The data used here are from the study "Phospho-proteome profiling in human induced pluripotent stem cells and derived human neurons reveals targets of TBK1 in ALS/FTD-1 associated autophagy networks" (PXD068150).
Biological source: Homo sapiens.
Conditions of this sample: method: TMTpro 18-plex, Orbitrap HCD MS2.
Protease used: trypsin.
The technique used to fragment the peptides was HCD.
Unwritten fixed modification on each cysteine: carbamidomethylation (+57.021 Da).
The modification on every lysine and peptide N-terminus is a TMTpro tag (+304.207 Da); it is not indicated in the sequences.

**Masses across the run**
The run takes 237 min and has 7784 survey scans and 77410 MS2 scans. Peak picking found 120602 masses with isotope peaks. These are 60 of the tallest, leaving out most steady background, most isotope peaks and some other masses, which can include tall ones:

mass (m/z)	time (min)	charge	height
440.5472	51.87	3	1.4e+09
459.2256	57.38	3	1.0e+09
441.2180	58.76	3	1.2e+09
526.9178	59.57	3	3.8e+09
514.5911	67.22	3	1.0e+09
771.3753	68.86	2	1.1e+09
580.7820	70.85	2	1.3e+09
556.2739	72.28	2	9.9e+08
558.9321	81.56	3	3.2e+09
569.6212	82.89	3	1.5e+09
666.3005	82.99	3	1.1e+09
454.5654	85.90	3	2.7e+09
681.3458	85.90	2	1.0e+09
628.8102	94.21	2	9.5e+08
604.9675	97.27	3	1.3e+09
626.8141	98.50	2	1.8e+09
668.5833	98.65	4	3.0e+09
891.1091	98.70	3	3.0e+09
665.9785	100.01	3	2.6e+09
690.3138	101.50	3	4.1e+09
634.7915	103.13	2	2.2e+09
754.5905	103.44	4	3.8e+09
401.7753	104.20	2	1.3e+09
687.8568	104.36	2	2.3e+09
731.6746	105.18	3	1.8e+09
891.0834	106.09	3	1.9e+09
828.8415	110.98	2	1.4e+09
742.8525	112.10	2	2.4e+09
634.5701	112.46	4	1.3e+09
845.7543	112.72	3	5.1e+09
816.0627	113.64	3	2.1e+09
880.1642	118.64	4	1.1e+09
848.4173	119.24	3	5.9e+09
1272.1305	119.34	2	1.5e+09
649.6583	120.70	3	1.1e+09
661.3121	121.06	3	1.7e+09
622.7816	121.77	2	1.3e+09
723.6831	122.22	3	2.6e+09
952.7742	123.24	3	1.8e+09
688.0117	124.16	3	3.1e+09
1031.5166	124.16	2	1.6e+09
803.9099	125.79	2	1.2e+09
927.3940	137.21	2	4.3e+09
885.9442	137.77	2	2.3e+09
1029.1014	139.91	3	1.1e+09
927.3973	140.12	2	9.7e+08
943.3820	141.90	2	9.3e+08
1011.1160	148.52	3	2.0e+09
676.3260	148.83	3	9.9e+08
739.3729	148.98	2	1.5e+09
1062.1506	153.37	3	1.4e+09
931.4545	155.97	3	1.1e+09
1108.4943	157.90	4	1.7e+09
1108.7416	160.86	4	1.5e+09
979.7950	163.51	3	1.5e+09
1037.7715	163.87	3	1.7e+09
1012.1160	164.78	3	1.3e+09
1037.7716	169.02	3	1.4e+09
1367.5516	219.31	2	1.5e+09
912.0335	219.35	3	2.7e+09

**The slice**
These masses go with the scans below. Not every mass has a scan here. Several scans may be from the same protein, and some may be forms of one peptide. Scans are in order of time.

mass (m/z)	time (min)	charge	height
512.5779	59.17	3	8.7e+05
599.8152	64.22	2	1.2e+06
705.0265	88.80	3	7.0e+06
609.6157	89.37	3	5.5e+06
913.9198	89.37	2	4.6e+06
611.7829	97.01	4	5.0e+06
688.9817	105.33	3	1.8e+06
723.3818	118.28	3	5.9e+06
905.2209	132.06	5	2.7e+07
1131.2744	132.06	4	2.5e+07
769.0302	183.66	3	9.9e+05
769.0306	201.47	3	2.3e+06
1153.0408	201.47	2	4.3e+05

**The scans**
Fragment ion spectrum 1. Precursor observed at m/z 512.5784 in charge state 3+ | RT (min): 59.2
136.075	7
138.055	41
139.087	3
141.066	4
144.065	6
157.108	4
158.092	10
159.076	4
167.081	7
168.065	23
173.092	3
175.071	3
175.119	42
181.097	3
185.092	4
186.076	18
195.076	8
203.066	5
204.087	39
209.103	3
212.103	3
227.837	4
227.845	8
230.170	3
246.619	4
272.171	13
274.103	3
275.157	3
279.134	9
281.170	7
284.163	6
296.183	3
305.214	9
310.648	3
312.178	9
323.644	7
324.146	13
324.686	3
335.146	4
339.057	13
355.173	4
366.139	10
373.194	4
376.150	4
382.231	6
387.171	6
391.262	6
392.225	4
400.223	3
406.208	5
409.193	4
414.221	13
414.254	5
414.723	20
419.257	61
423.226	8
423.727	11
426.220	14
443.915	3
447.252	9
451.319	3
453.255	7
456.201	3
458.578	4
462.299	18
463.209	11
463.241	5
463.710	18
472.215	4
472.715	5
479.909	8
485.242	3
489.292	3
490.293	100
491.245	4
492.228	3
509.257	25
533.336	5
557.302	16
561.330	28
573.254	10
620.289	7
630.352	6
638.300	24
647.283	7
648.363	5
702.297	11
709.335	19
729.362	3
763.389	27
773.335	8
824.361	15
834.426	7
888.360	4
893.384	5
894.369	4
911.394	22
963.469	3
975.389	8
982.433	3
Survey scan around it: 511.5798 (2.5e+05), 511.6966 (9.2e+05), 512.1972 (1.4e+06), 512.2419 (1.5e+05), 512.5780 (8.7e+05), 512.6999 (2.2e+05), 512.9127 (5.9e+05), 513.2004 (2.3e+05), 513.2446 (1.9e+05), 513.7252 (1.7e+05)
Likeliest peptide: NAASDAEM[Oxidation]NHR (prob. 0.99)
Protein: A-kinase anchor protein 13 (AKAP13, Q12802)
Peak assignments: 490.293 = b2+ | 419.257 = b1+ | 175.119 = y1+ | 561.330 = b3+ | 763.389 = b5+ | 509.257 = y4-CH4SO+ | 638.300 = y5-CH4SO+ | 911.394 = y8-CH4SO+ | 709.335 = y6-CH4SO+ | 462.299 = a2+ | 824.361 = y7-CH4SO+ | 426.220 = y3+ | 702.297 = y5+ | 158.092 = y1-NH3+ | 573.254 = y4+ | 305.214 = whole tag | 312.178 = y2+ | 773.335 = y6+ | 975.389 = y8+ | 834.426 = b6+ | 387.171 = y6++ | 630.352 = b4-H2O+ | 391.262 = a1+ | 648.363 = b4+ | 533.336 = a3+ | 409.193 = y3-NH3+ | 157.108 = y1-H2O+ | 888.360 = y7+ | 491.245 = p-CH4SO+++ | 355.173 = y6-CH4SO++ | 274.103 = int(ASD) | 963.469 = b7+ | 982.433 = y9-CH4SO+

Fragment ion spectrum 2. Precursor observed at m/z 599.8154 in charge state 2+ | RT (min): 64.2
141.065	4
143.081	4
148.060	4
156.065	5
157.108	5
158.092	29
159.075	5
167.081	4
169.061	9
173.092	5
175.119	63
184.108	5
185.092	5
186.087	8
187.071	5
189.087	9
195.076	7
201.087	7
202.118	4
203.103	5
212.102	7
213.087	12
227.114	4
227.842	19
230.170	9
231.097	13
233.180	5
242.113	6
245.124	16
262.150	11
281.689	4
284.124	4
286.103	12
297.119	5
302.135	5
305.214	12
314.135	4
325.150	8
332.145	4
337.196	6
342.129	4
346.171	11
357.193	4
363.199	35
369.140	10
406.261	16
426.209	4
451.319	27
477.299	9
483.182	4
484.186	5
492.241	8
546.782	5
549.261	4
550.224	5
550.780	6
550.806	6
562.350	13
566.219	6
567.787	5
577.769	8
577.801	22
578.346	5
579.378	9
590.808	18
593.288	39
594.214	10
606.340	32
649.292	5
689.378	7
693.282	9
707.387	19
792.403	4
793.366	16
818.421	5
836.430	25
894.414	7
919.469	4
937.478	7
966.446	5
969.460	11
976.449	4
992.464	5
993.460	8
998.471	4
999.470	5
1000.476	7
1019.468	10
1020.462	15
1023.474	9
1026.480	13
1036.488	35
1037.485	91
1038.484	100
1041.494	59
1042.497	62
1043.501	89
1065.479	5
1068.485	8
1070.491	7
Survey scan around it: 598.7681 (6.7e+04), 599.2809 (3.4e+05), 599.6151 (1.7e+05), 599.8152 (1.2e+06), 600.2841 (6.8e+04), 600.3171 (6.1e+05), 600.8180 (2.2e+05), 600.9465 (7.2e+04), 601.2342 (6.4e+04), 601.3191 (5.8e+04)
Likeliest peptide: TAETETSR (prob. 0.99)
Protein: A-kinase anchor protein 13 (AKAP13, Q12802)
Peak assignments: 175.119 = y1+ | 593.288 = y5+ | 363.199 = y3+ | 606.340 = b3+ | 158.092 = y1-NH3+ | 836.430 = b5+ | 707.387 = b4+ | 590.808 = p-H2O++ | 245.124 = y2-NH3+ | 793.366 = y7+ | 406.261 = b1+ | 305.214 = whole tag | 262.150 = y2+ | 346.171 = y3-NH3+ | 477.299 = b2+ | 492.241 = y4+ | 937.478 = b6+ | 689.378 = b4-H2O+ | 818.421 = b5-H2O+ | 157.108 = y1-H2O+ | 578.346 = a3+ | 302.135 = int(AET) | 919.469 = b6-H2O+ | 332.145 = int(TET) | 284.124 = int(AET-H2O) | 314.135 = int(TET-H2O)

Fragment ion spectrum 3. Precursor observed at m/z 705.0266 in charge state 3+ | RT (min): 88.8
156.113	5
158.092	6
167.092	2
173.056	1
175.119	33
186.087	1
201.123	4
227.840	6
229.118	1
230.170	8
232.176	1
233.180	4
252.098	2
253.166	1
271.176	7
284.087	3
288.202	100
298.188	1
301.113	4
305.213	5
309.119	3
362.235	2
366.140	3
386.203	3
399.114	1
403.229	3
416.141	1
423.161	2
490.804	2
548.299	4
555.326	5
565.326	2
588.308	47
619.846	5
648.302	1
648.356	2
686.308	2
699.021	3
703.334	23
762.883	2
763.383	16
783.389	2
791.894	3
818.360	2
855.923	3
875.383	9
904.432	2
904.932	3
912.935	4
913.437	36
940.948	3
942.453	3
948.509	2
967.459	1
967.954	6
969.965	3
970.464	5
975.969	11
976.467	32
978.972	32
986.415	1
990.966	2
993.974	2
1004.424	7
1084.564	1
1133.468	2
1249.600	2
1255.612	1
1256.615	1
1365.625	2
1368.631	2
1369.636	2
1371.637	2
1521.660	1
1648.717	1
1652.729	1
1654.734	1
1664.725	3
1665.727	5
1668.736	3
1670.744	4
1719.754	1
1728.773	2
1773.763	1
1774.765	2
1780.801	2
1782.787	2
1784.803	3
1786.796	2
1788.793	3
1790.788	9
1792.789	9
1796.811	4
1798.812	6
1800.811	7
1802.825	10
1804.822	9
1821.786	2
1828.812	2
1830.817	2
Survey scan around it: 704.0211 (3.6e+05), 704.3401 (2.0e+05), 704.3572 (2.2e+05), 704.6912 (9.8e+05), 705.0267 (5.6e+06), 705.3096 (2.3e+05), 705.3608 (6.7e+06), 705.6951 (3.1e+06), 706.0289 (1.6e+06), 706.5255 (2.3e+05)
Likeliest peptide: GGEKEEGDDGQDLR (prob. 0.99)
Protein: A-kinase anchor protein 13 (AKAP13, Q12802)
Peak assignments: 288.202 = y2+ | 588.308 = y5+ | 913.437 = b12++ | 175.119 = y1+ | 703.334 = y6+ | 763.383 = b9++ | 875.383 = y8+ | 271.176 = y2-NH3+ | 1004.424 = y9+ | 158.092 = y1-NH3+ | 619.846 = b6++ | 555.326 = b5++ | 305.213 = whole tag | 548.299 = b3+ | 201.123 = int(DL-CO) | 301.113 = int(DGQ) | 699.021 = p-H2O+++ | 403.229 = y3+ | 855.923 = b11++ | 904.932 = b12-NH3++ | 386.203 = y3-NH3+ | 791.894 = b10++ | 362.235 = b1+ | 783.389 = y11++ | 904.432 = b12-H2O++ | 490.804 = b4++ | 1133.468 = y10+ | 686.308 = y6-NH3+ | 818.360 = y7+ | 648.356 = b7++ | 186.087 = int(GQ) | 986.415 = y9-H2O+ | 416.141 = int(DDGQ) | 173.056 = int(GD) | 229.118 = int(DL)

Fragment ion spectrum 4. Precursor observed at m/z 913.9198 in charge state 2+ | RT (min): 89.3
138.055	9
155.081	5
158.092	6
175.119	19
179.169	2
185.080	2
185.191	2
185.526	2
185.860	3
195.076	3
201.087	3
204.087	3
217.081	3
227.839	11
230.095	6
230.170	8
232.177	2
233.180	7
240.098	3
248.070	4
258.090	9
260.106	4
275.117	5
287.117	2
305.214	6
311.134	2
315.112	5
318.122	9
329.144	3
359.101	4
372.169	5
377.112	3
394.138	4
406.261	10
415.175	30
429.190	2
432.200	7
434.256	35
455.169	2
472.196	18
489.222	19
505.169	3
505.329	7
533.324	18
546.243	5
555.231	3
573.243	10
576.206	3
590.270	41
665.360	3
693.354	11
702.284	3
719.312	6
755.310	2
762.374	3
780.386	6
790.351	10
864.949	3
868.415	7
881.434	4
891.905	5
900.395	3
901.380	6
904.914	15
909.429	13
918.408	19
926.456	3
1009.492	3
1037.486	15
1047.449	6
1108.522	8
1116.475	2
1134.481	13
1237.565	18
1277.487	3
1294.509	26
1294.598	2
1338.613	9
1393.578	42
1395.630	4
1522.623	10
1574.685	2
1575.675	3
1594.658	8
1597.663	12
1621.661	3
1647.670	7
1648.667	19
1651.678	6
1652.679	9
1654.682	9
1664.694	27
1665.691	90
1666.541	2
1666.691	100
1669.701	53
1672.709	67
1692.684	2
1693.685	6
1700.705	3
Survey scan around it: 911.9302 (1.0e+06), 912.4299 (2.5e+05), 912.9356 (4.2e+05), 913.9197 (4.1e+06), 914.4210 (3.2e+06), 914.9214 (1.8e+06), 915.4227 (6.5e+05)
Likeliest peptide: EVCSEQAETGPCR (prob. 0.99)
Protein: Amyloid-beta precursor protein (APP, P05067)
Peak assignments: 1393.578 = y12+ | 590.270 = y5+ | 434.256 = b1+ | 415.175 = y3-NH3+ | 1294.509 = y11+ | 175.119 = y1+ | 918.408 = y8+ | 489.222 = y4+ | 533.324 = b2+ | 1237.565 = b8+ | 472.196 = y4-NH3+ | 1037.486 = b6+ | 904.914 = p-H2O++ | 1134.481 = y10+ | 909.429 = b5+ | 693.354 = b3+ | 573.243 = y5-NH3+ | 406.261 = a1+ | 790.351 = y7+ | 258.090 = int(PC) | 318.122 = y2-NH3+ | 1338.613 = b9+ | 1108.522 = b7+ | 432.200 = y3+ | 505.329 = a2+ | 719.312 = y6+ | 901.380 = y8-NH3+ | 1047.449 = y9+ | 158.092 = y1-NH3+ | 780.386 = b4+ | 230.095 = int(PC-CO) | 305.214 = whole tag | 315.112 = int(GPC) | 155.081 = int(GP) | 1395.630 = b10+ | 248.070 = int(CS) | 359.101 = int(CSE-H2O) | 260.106 = int(VC) | 881.434 = a5+ | 702.284 = y6-NH3+ | 665.360 = a3+ | 1277.487 = y11-NH3+ | 217.081 = int(SE) | 505.169 = int(CSEQ) | 377.112 = int(CSE) | 329.144 = int(EQA) | 201.087 = int(AE) | 762.374 = b4-H2O+ | 900.395 = y8-H2O+ | 1009.492 = a6+ | 311.134 = int(EQA-H2O) | 1116.475 = y10-H2O+

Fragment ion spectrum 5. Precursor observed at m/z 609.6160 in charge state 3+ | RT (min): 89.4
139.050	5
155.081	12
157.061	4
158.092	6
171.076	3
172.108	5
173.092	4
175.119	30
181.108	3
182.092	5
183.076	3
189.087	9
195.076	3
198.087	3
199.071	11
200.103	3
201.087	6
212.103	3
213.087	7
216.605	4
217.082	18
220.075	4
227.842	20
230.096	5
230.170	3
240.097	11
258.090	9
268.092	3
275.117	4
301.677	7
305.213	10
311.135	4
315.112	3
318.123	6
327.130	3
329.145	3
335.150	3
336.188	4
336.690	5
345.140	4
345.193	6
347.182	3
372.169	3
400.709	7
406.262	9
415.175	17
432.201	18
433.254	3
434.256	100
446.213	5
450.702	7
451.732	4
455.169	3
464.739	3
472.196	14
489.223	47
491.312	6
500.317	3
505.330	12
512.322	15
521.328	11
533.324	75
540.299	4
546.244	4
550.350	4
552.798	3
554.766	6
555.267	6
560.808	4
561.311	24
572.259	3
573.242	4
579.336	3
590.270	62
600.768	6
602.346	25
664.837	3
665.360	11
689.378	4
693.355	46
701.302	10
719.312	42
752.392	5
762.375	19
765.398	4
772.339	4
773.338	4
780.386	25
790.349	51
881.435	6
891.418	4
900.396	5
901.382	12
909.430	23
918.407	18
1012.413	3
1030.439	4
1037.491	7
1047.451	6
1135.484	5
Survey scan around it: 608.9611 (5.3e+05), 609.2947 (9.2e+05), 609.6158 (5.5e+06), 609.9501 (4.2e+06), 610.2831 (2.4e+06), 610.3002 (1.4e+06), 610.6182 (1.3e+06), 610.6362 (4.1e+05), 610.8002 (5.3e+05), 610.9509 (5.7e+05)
Same neutral mass as scan 4, at another charge and at about the same time. The peaks in common include scan 4's y1+, y3+, y4+, y5+, y6+, y7+, y8+ and y9+.
Likeliest peptide: EVCSEQAETGPCR (prob. 0.99)
Protein: Amyloid-beta precursor protein (APP, P05067)
Peak assignments: 434.256 = b1+ | 533.324 = b2+ | 590.270 = y5+ | 790.349 = y7+ | 489.223 = y4+ | 693.355 = b3+ | 719.312 = y6+ | 175.119 = y1+ | 780.386 = b4+ | 909.430 = b5+ | 762.375 = b4-H2O+ | 217.082 = int(SE) | 918.407 = y8+ | 432.201 = y3+ | 415.175 = y3-NH3+ | 472.196 = y4-NH3+ | 155.081 = int(GP) | 505.330 = a2+ | 901.382 = y8-NH3+ | 665.360 = a3+ | 199.071 = int(SE-H2O) | 701.302 = y6-H2O+ | 305.213 = whole tag | 406.262 = a1+ | 189.087 = int(SE-CO) | 258.090 = int(PC) | 1037.491 = b6+ | 450.702 = y8-H2O++ | 158.092 = y1-NH3+ | 881.435 = a5+ | 201.087 = int(AE) | 318.123 = y2-NH3+ | 1047.451 = y9+ | 900.396 = y8-H2O+ | 172.108 = int(QA-CO) | 230.096 = int(PC-CO) | 752.392 = a4+ | 216.605 = y3++ | 773.338 = y7-H2O+ 13C | 772.339 = y7-H2O+ | 345.140 = int(SEQ) | 173.092 = int(AE-CO) | 891.418 = b5-H2O+ | 573.242 = y5-NH3+ | 311.135 = int(EQA-H2O) | 200.103 = int(QA) | 335.150 = y2+ | 572.259 = y5-H2O+ | 315.112 = int(GPC) | 327.130 = int(SEQ-H2O) | 329.145 = int(EQA) | 183.076 = int(AE-H2O)

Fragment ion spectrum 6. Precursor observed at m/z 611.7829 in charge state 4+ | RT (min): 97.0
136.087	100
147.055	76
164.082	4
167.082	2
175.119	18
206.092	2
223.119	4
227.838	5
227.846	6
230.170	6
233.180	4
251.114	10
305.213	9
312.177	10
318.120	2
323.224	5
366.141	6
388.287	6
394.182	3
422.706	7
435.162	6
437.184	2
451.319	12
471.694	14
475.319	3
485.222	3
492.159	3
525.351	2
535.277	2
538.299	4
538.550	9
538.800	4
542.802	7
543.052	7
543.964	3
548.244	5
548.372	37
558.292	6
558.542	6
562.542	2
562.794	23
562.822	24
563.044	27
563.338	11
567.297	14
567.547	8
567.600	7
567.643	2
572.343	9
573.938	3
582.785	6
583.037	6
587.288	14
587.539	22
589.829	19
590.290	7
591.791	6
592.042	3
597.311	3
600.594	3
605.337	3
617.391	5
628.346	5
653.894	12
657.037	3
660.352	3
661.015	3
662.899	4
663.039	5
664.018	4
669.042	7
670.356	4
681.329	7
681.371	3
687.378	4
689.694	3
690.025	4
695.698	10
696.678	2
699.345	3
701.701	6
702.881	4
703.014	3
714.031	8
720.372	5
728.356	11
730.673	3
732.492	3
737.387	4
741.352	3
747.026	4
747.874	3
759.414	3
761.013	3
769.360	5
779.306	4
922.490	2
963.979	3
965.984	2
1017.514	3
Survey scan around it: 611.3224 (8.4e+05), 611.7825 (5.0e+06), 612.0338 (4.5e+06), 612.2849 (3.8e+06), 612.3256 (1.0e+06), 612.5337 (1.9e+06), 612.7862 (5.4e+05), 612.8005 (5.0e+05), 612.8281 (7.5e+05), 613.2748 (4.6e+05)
Likeliest peptide: no peptide assigned

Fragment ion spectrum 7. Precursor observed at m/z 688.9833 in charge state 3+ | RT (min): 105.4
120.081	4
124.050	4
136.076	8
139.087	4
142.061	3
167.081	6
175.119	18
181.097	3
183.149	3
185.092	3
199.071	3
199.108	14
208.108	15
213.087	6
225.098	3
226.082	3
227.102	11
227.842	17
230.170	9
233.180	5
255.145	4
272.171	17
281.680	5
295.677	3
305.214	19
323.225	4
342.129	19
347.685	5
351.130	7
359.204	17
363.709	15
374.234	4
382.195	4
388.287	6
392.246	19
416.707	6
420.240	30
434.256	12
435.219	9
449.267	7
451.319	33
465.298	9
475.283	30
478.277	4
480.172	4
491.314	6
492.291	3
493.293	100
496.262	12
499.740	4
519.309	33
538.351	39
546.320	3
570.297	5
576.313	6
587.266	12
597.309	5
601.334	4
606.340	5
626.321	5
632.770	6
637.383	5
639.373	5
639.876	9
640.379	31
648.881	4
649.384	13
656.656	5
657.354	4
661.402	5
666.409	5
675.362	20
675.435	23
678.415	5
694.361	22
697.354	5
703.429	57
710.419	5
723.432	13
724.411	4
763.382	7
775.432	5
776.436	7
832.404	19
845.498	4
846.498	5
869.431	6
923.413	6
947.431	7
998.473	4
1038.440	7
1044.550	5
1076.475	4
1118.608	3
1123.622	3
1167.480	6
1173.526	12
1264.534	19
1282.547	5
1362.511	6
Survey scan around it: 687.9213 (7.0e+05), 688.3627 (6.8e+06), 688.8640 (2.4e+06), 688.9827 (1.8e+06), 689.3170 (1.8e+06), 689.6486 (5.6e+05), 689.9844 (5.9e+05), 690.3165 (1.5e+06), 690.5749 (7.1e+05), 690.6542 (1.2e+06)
Likeliest peptide: STPLPEDCS[Phospho]PTHSPR (prob. 0.99)
Protein: A-kinase anchor protein 13 (AKAP13, Q12802)
Peak assignments: 493.293 = b2+ | 703.429 = b4+ | 475.283 = b2-H2O+ | 675.435 = a4+ | 694.361 = y6+ | 342.129 = int(PED) | 392.246 = b1+ | 1264.534 = y11-H3PO4+ | 305.214 = whole tag | 175.119 = y1+ | 359.204 = y3+ | 272.171 = y2+ | 496.262 = y4+ | 465.298 = a2+ | 763.382 = y7-H3PO4+ | 1038.440 = y9-H3PO4+ | 1167.480 = y10-H3PO4+ | 923.413 = y8-H3PO4+ | 632.770 = y11-H3PO4++ | 1362.511 = y11+ | 1044.550 = b7+ | 597.309 = y5+ | 347.685 = y6++ | 255.145 = y2-NH3+ | 382.195 = y7-H3PO4++

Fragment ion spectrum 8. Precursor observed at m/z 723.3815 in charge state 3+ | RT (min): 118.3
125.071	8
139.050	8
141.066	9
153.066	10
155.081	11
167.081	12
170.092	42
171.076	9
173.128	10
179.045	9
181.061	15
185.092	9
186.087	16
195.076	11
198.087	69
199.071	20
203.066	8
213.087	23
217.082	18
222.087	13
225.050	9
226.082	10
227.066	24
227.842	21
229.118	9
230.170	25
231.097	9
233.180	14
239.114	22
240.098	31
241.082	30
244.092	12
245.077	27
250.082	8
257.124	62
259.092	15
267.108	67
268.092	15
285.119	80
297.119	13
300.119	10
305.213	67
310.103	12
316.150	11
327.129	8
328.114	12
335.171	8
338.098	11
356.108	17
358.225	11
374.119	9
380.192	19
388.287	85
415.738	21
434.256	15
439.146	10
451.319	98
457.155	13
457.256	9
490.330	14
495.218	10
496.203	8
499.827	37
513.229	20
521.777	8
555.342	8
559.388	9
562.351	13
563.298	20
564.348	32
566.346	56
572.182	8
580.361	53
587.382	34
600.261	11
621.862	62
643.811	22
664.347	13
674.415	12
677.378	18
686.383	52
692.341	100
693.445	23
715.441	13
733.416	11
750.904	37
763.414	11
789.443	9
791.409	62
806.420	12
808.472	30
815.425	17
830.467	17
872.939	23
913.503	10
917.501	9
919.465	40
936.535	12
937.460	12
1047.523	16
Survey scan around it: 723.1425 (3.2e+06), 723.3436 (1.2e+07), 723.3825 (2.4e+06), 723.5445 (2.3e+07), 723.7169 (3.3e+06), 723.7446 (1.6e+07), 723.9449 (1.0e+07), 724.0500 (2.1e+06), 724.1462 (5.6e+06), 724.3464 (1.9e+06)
Likeliest peptide: EEEVQQGQQDLEK (prob. 0.99)
Protein: A-kinase anchor protein 13 (AKAP13, Q12802)
Peak assignments: 692.341 = b3+ | 451.319 = y1+ | 305.213 = whole tag | 791.409 = b4+ | 580.361 = y2+ | 919.465 = b5+ | 808.472 = y4+ | 693.445 = y3+ | 563.298 = b2+ | 1047.523 = b6+ | 434.256 = b1+ | 664.347 = a3+ | 562.351 = y2-H2O+ | 936.535 = y5+ | 763.414 = a4+

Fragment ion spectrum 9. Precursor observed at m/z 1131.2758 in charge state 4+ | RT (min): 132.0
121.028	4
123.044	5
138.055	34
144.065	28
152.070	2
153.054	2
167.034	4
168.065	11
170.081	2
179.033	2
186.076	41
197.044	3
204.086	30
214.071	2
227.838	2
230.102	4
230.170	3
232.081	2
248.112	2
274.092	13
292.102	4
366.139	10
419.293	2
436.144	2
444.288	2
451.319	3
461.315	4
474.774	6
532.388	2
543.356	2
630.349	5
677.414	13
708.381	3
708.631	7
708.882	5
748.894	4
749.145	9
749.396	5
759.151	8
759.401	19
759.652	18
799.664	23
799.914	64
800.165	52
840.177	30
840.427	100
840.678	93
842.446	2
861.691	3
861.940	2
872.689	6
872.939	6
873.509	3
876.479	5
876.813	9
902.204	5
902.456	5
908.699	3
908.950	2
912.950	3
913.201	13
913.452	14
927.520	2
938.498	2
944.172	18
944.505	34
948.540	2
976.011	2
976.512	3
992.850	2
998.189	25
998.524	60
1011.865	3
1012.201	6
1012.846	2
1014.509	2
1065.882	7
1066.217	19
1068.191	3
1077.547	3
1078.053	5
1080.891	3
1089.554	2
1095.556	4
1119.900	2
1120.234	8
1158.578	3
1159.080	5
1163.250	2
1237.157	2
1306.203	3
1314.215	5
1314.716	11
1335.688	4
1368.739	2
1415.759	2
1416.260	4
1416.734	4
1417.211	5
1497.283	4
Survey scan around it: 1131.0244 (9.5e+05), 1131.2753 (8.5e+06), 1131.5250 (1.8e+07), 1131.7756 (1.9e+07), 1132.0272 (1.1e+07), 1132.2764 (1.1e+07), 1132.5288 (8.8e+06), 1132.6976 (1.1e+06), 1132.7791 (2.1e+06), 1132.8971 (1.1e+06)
Likeliest peptide: RVPSEAPPTEVPDRDPEK + O-linked sugar of composition HexNAc2Hex2NeuAc4 (+1894.646 Da) (site open) (prob. 0.90)
Protein: Dystroglycan 1 (DAG1, Q14118)
Peak assignments: 186.076 = HexNAc-H2O oxonium | 944.505 = Y1+++ 13C | 138.055 = HexNAc fragment oxonium | 204.086 = HexNAc oxonium | 144.065 = HexNAc fragment oxonium | 944.172 = Y1+++ | 274.092 = NeuAc-H2O oxonium | 677.414 = y3+ | 1314.716 = Y0++ 13C | 168.065 = HexNAc-2H2O oxonium | 366.139 = HexHexNAc oxonium | 876.813 = Y0+++ 13C | 708.631 = Y1++++ 13C | 474.774 = y5++ | 708.882 = Y1++++ 13C2 | 1314.215 = Y0++ | 876.479 = Y0+++ | 630.349 = y8++ | 1416.260 = Y1++ 13C | 292.102 = NeuAc oxonium | 461.315 = b1+ | 873.509 = b5+ | 976.512 = b15++ 13C | 708.381 = Y1++++ | 451.319 = y1+ | 976.011 = b15++ | 543.356 = b2-NH3+ | 948.540 = y5+ | 532.388 = a2+ | 1415.759 = Y1++ | 927.520 = b6-NH3+ | 842.446 = y12++ | 1368.739 = b10+

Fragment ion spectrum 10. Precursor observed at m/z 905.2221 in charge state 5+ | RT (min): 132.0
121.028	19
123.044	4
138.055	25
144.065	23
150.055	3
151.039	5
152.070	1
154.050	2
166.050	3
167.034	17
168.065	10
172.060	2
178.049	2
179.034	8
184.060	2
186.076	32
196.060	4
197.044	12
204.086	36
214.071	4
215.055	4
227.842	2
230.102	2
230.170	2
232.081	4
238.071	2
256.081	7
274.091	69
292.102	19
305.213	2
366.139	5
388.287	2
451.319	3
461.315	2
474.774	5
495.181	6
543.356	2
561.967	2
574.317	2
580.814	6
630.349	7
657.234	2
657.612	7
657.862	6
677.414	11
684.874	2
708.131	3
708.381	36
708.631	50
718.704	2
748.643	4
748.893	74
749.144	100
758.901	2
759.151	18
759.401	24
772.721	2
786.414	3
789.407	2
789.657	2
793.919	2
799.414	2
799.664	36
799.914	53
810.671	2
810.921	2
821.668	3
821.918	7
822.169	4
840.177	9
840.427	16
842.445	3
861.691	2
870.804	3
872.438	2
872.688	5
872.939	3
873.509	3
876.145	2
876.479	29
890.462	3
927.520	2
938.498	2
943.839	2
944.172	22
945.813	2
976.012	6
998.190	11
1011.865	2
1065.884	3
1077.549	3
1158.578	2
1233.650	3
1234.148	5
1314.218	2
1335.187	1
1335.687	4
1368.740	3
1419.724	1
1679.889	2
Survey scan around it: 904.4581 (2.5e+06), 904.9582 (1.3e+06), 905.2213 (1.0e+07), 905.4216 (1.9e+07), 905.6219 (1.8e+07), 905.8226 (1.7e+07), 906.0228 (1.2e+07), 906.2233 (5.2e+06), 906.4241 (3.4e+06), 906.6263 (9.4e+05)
Likeliest peptide: RVPSEAPPTEVPDRDPEK + O-linked sugar of composition HexNAc2Hex2NeuAc4 (+1894.646 Da) (site open) (prob. 0.90)
Protein: Dystroglycan 1 (DAG1, Q14118)
Peak assignments: 274.091 = NeuAc-H2O oxonium | 708.631 = Y1++++ 13C | 204.086 = HexNAc oxonium | 708.381 = Y1++++ | 186.076 = HexNAc-H2O oxonium | 876.479 = Y0+++ | 138.055 = HexNAc fragment oxonium | 144.065 = HexNAc fragment oxonium | 944.172 = Y1+++ | 292.102 = NeuAc oxonium | 677.414 = y3+ | 168.065 = HexNAc-2H2O oxonium | 657.612 = Y0++++ | 630.349 = y8++ | 976.012 = b15++ | 657.862 = Y0++++ 13C | 580.814 = y7++ | 474.774 = y5++ | 366.139 = HexHexNAc oxonium | 873.509 = b5+ | 1368.740 = b10+ | 451.319 = y1+ | 842.445 = y12++ | 461.315 = b1+ | 543.356 = b2-NH3+ | 305.213 = whole tag | 1679.889 = b13+ | 927.520 = b6-NH3+ | 561.967 = y12+++ | 1314.218 = Y0++ | 793.919 = y11++ | 657.234 = HexHexNAcNeuAc oxonium | 684.874 = b10++

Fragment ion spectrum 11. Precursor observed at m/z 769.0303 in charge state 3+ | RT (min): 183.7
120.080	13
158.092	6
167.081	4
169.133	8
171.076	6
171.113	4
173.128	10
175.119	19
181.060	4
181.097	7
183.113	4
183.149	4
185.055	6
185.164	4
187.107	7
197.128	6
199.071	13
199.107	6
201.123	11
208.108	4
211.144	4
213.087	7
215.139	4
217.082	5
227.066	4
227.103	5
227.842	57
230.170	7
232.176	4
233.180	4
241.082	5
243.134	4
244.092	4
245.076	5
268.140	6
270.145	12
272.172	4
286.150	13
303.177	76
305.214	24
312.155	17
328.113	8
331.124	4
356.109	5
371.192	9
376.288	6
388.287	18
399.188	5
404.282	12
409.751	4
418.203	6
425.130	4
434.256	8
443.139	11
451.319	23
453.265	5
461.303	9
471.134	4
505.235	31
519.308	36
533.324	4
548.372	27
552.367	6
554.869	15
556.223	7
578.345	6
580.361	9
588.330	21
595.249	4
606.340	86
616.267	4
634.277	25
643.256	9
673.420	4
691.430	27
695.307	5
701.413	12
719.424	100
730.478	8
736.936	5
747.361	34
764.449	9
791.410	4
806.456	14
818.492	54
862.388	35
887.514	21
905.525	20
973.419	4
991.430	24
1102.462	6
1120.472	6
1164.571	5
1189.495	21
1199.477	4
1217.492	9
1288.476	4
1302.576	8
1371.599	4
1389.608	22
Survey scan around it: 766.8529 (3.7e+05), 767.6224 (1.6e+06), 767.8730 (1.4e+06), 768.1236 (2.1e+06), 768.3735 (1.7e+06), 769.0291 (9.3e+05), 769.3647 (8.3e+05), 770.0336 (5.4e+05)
Likeliest peptide: VDSLVSLS[Phospho]EEDLESDQR (prob. 0.99)
Protein: A-kinase anchor protein 13 (AKAP13, Q12802)
Peak assignments: 719.424 = b4+ | 606.340 = b3+ | 303.177 = y2+ | 818.492 = b5+ | 519.308 = b2+ | 862.388 = y7+ | 747.361 = y6+ | 505.235 = y4+ | 691.430 = a4+ | 634.277 = y5+ | 305.214 = whole tag | 991.430 = y8+ | 1389.608 = y12-H3PO4+ | 887.514 = b6-H2O+ | 588.330 = b3-H2O+ | 1189.495 = y10-H3PO4+ | 905.525 = b6+ | 175.119 = y1+ | 286.150 = y2-NH3+ | 199.071 = int(ES-H2O) | 404.282 = b1+ | 701.413 = b4-H2O+ | 201.123 = int(SL) | 173.128 = int(SL-CO) | 1302.576 = y11-H3PO4+ | 187.107 = int(VS) | 1120.472 = y9+ | 1102.462 = y9-H2O+ | 418.203 = y3+ | 158.092 = y1-NH3+ | 578.345 = a3+ | 376.288 = a1+ | 695.307 = y12-H3PO4++ | 245.076 = int(ED) | 217.082 = int(ES) | 183.113 = int(SL-H2O) | 243.134 = int(LE) | 331.124 = int(SDQ) | 244.092 = int(DQ) | 227.066 = int(ED-H2O) | 616.267 = y5-H2O+ | 595.249 = y10-H3PO4++ | 215.139 = int(LE-CO) | 973.419 = y8-H2O+

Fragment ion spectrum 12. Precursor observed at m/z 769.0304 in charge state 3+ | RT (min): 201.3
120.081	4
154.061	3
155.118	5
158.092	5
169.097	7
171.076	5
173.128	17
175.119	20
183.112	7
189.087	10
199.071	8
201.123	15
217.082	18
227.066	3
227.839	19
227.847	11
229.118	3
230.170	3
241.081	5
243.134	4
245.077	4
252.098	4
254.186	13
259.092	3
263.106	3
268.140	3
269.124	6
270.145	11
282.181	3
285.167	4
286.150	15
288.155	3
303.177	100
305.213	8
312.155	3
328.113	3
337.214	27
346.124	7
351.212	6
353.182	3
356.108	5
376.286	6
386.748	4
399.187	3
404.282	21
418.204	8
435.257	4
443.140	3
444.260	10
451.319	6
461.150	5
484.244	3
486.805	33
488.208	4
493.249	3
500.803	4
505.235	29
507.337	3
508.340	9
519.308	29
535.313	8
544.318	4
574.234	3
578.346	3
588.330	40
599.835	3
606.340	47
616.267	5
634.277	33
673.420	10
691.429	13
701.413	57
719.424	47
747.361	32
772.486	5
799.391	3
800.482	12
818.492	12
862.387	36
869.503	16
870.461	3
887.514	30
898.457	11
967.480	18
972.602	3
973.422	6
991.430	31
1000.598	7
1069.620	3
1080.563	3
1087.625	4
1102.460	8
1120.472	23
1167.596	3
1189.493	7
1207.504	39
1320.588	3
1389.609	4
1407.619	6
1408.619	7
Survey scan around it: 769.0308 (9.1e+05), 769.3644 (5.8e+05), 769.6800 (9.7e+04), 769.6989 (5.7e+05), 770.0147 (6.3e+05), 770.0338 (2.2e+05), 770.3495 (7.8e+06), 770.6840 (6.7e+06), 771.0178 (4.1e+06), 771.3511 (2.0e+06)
Same precursor as scan 11, but 18 min later. A modification may sit on another residue here, which would move the fragments between the two sites. Shared peaks include that scan's y2+, y3+, y4+, y5+, y6+, y7+, y8+ and y9+.
Likeliest peptide: VDS[Phospho]LVSLSEEDLESDQR (prob. 0.99)
Protein: A-kinase anchor protein 13 (AKAP13, Q12802)
Peak assignments: 303.177 = y2+ | 701.413 = b4-H3PO4+ | 588.330 = b3-H3PO4+ | 1207.504 = y10+ | 862.387 = y7+ | 634.277 = y5+ | 747.361 = y6+ | 991.430 = y8+ | 887.514 = b6-H3PO4+ | 505.235 = y4+ | 519.308 = b2+ | 1120.472 = y9+ | 404.282 = b1+ | 175.119 = y1+ | 967.480 = b6-H2O+ | 217.082 = int(SE) | 173.128 = int(SL-CO) | 286.150 = y2-NH3+ | 201.123 = int(SL) | 800.482 = b5-H3PO4+ | 270.145 = int(SLS-H2O) | 898.457 = b5+ | 189.087 = int(SE-CO) | 1102.460 = y9-H2O+ | 418.204 = y3+ | 199.071 = int(SE-H2O) | 305.213 = whole tag | 1408.619 = y12+ 13C | 1189.493 = y10-H2O+ | 183.112 = int(SL-H2O) | 346.124 = int(SEE) | 1000.598 = b7-H3PO4+ | 376.286 = a1+ | 973.422 = y8-H2O+ | 1407.619 = y12+ | 461.150 = int(SEED) | 158.092 = y1-NH3+ | 241.081 = int(EE-H2O) | 616.267 = y5-H2O+ | 1389.609 = y12-H2O+ | 245.077 = int(ED) | 488.208 = y4-NH3+ | 285.167 = y2-H2O+ | 1087.625 = b8-H3PO4+ | 243.134 = int(LE) | 328.113 = int(SEE-H2O) | 1320.588 = y11+ | 870.461 = a5+ | 227.066 = int(ED-H2O) | 229.118 = int(DL) | 1080.563 = b7-H2O+ | 799.391 = b4+ | 259.092 = int(EE) | 288.155 = int(SLS) | 1167.596 = b8-H2O+

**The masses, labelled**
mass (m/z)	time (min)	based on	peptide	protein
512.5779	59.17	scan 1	NAASDAEM[Oxidation]NHR	AKAP13
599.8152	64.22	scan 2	TAETETSR	AKAP13
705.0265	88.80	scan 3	GGEKEEGDDGQDLR	AKAP13
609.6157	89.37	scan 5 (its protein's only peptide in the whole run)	EVCSEQAETGPCR	APP (rests on one peptide)
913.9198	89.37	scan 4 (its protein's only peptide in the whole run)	EVCSEQAETGPCR	APP (rests on one peptide)
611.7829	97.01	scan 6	unknown	-
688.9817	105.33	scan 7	STPLPEDCS[Phospho]PTHSPR	AKAP13
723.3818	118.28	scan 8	EEEVQQGQQDLEK	AKAP13
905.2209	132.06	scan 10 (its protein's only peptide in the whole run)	RVPSEAPPTEVPDRDPEK + O-linked sugar of composition HexNAc2Hex2NeuAc4 (+1894.646 Da) (site open)	DAG1 (rests on one peptide)
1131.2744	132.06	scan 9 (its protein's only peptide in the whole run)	RVPSEAPPTEVPDRDPEK + O-linked sugar of composition HexNAc2Hex2NeuAc4 (+1894.646 Da) (site open)	DAG1 (rests on one peptide)
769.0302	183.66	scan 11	VDSLVSLS[Phospho]EEDLESDQR	AKAP13
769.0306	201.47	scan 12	VDS[Phospho]LVSLSEEDLESDQR	AKAP13
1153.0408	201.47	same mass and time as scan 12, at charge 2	VDS[Phospho]LVSLSEEDLESDQR	AKAP13

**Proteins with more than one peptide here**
- Scans 1, 2, 3, 7, 8, 11 and 12: 6 peptides of A-kinase anchor protein 13 (AKAP13, Q12802). These scans cover residues 565-572, 1571-1581, 1640-1656, 2390-2404, 2481-2494 and 2623-2635 of its 2813 residues.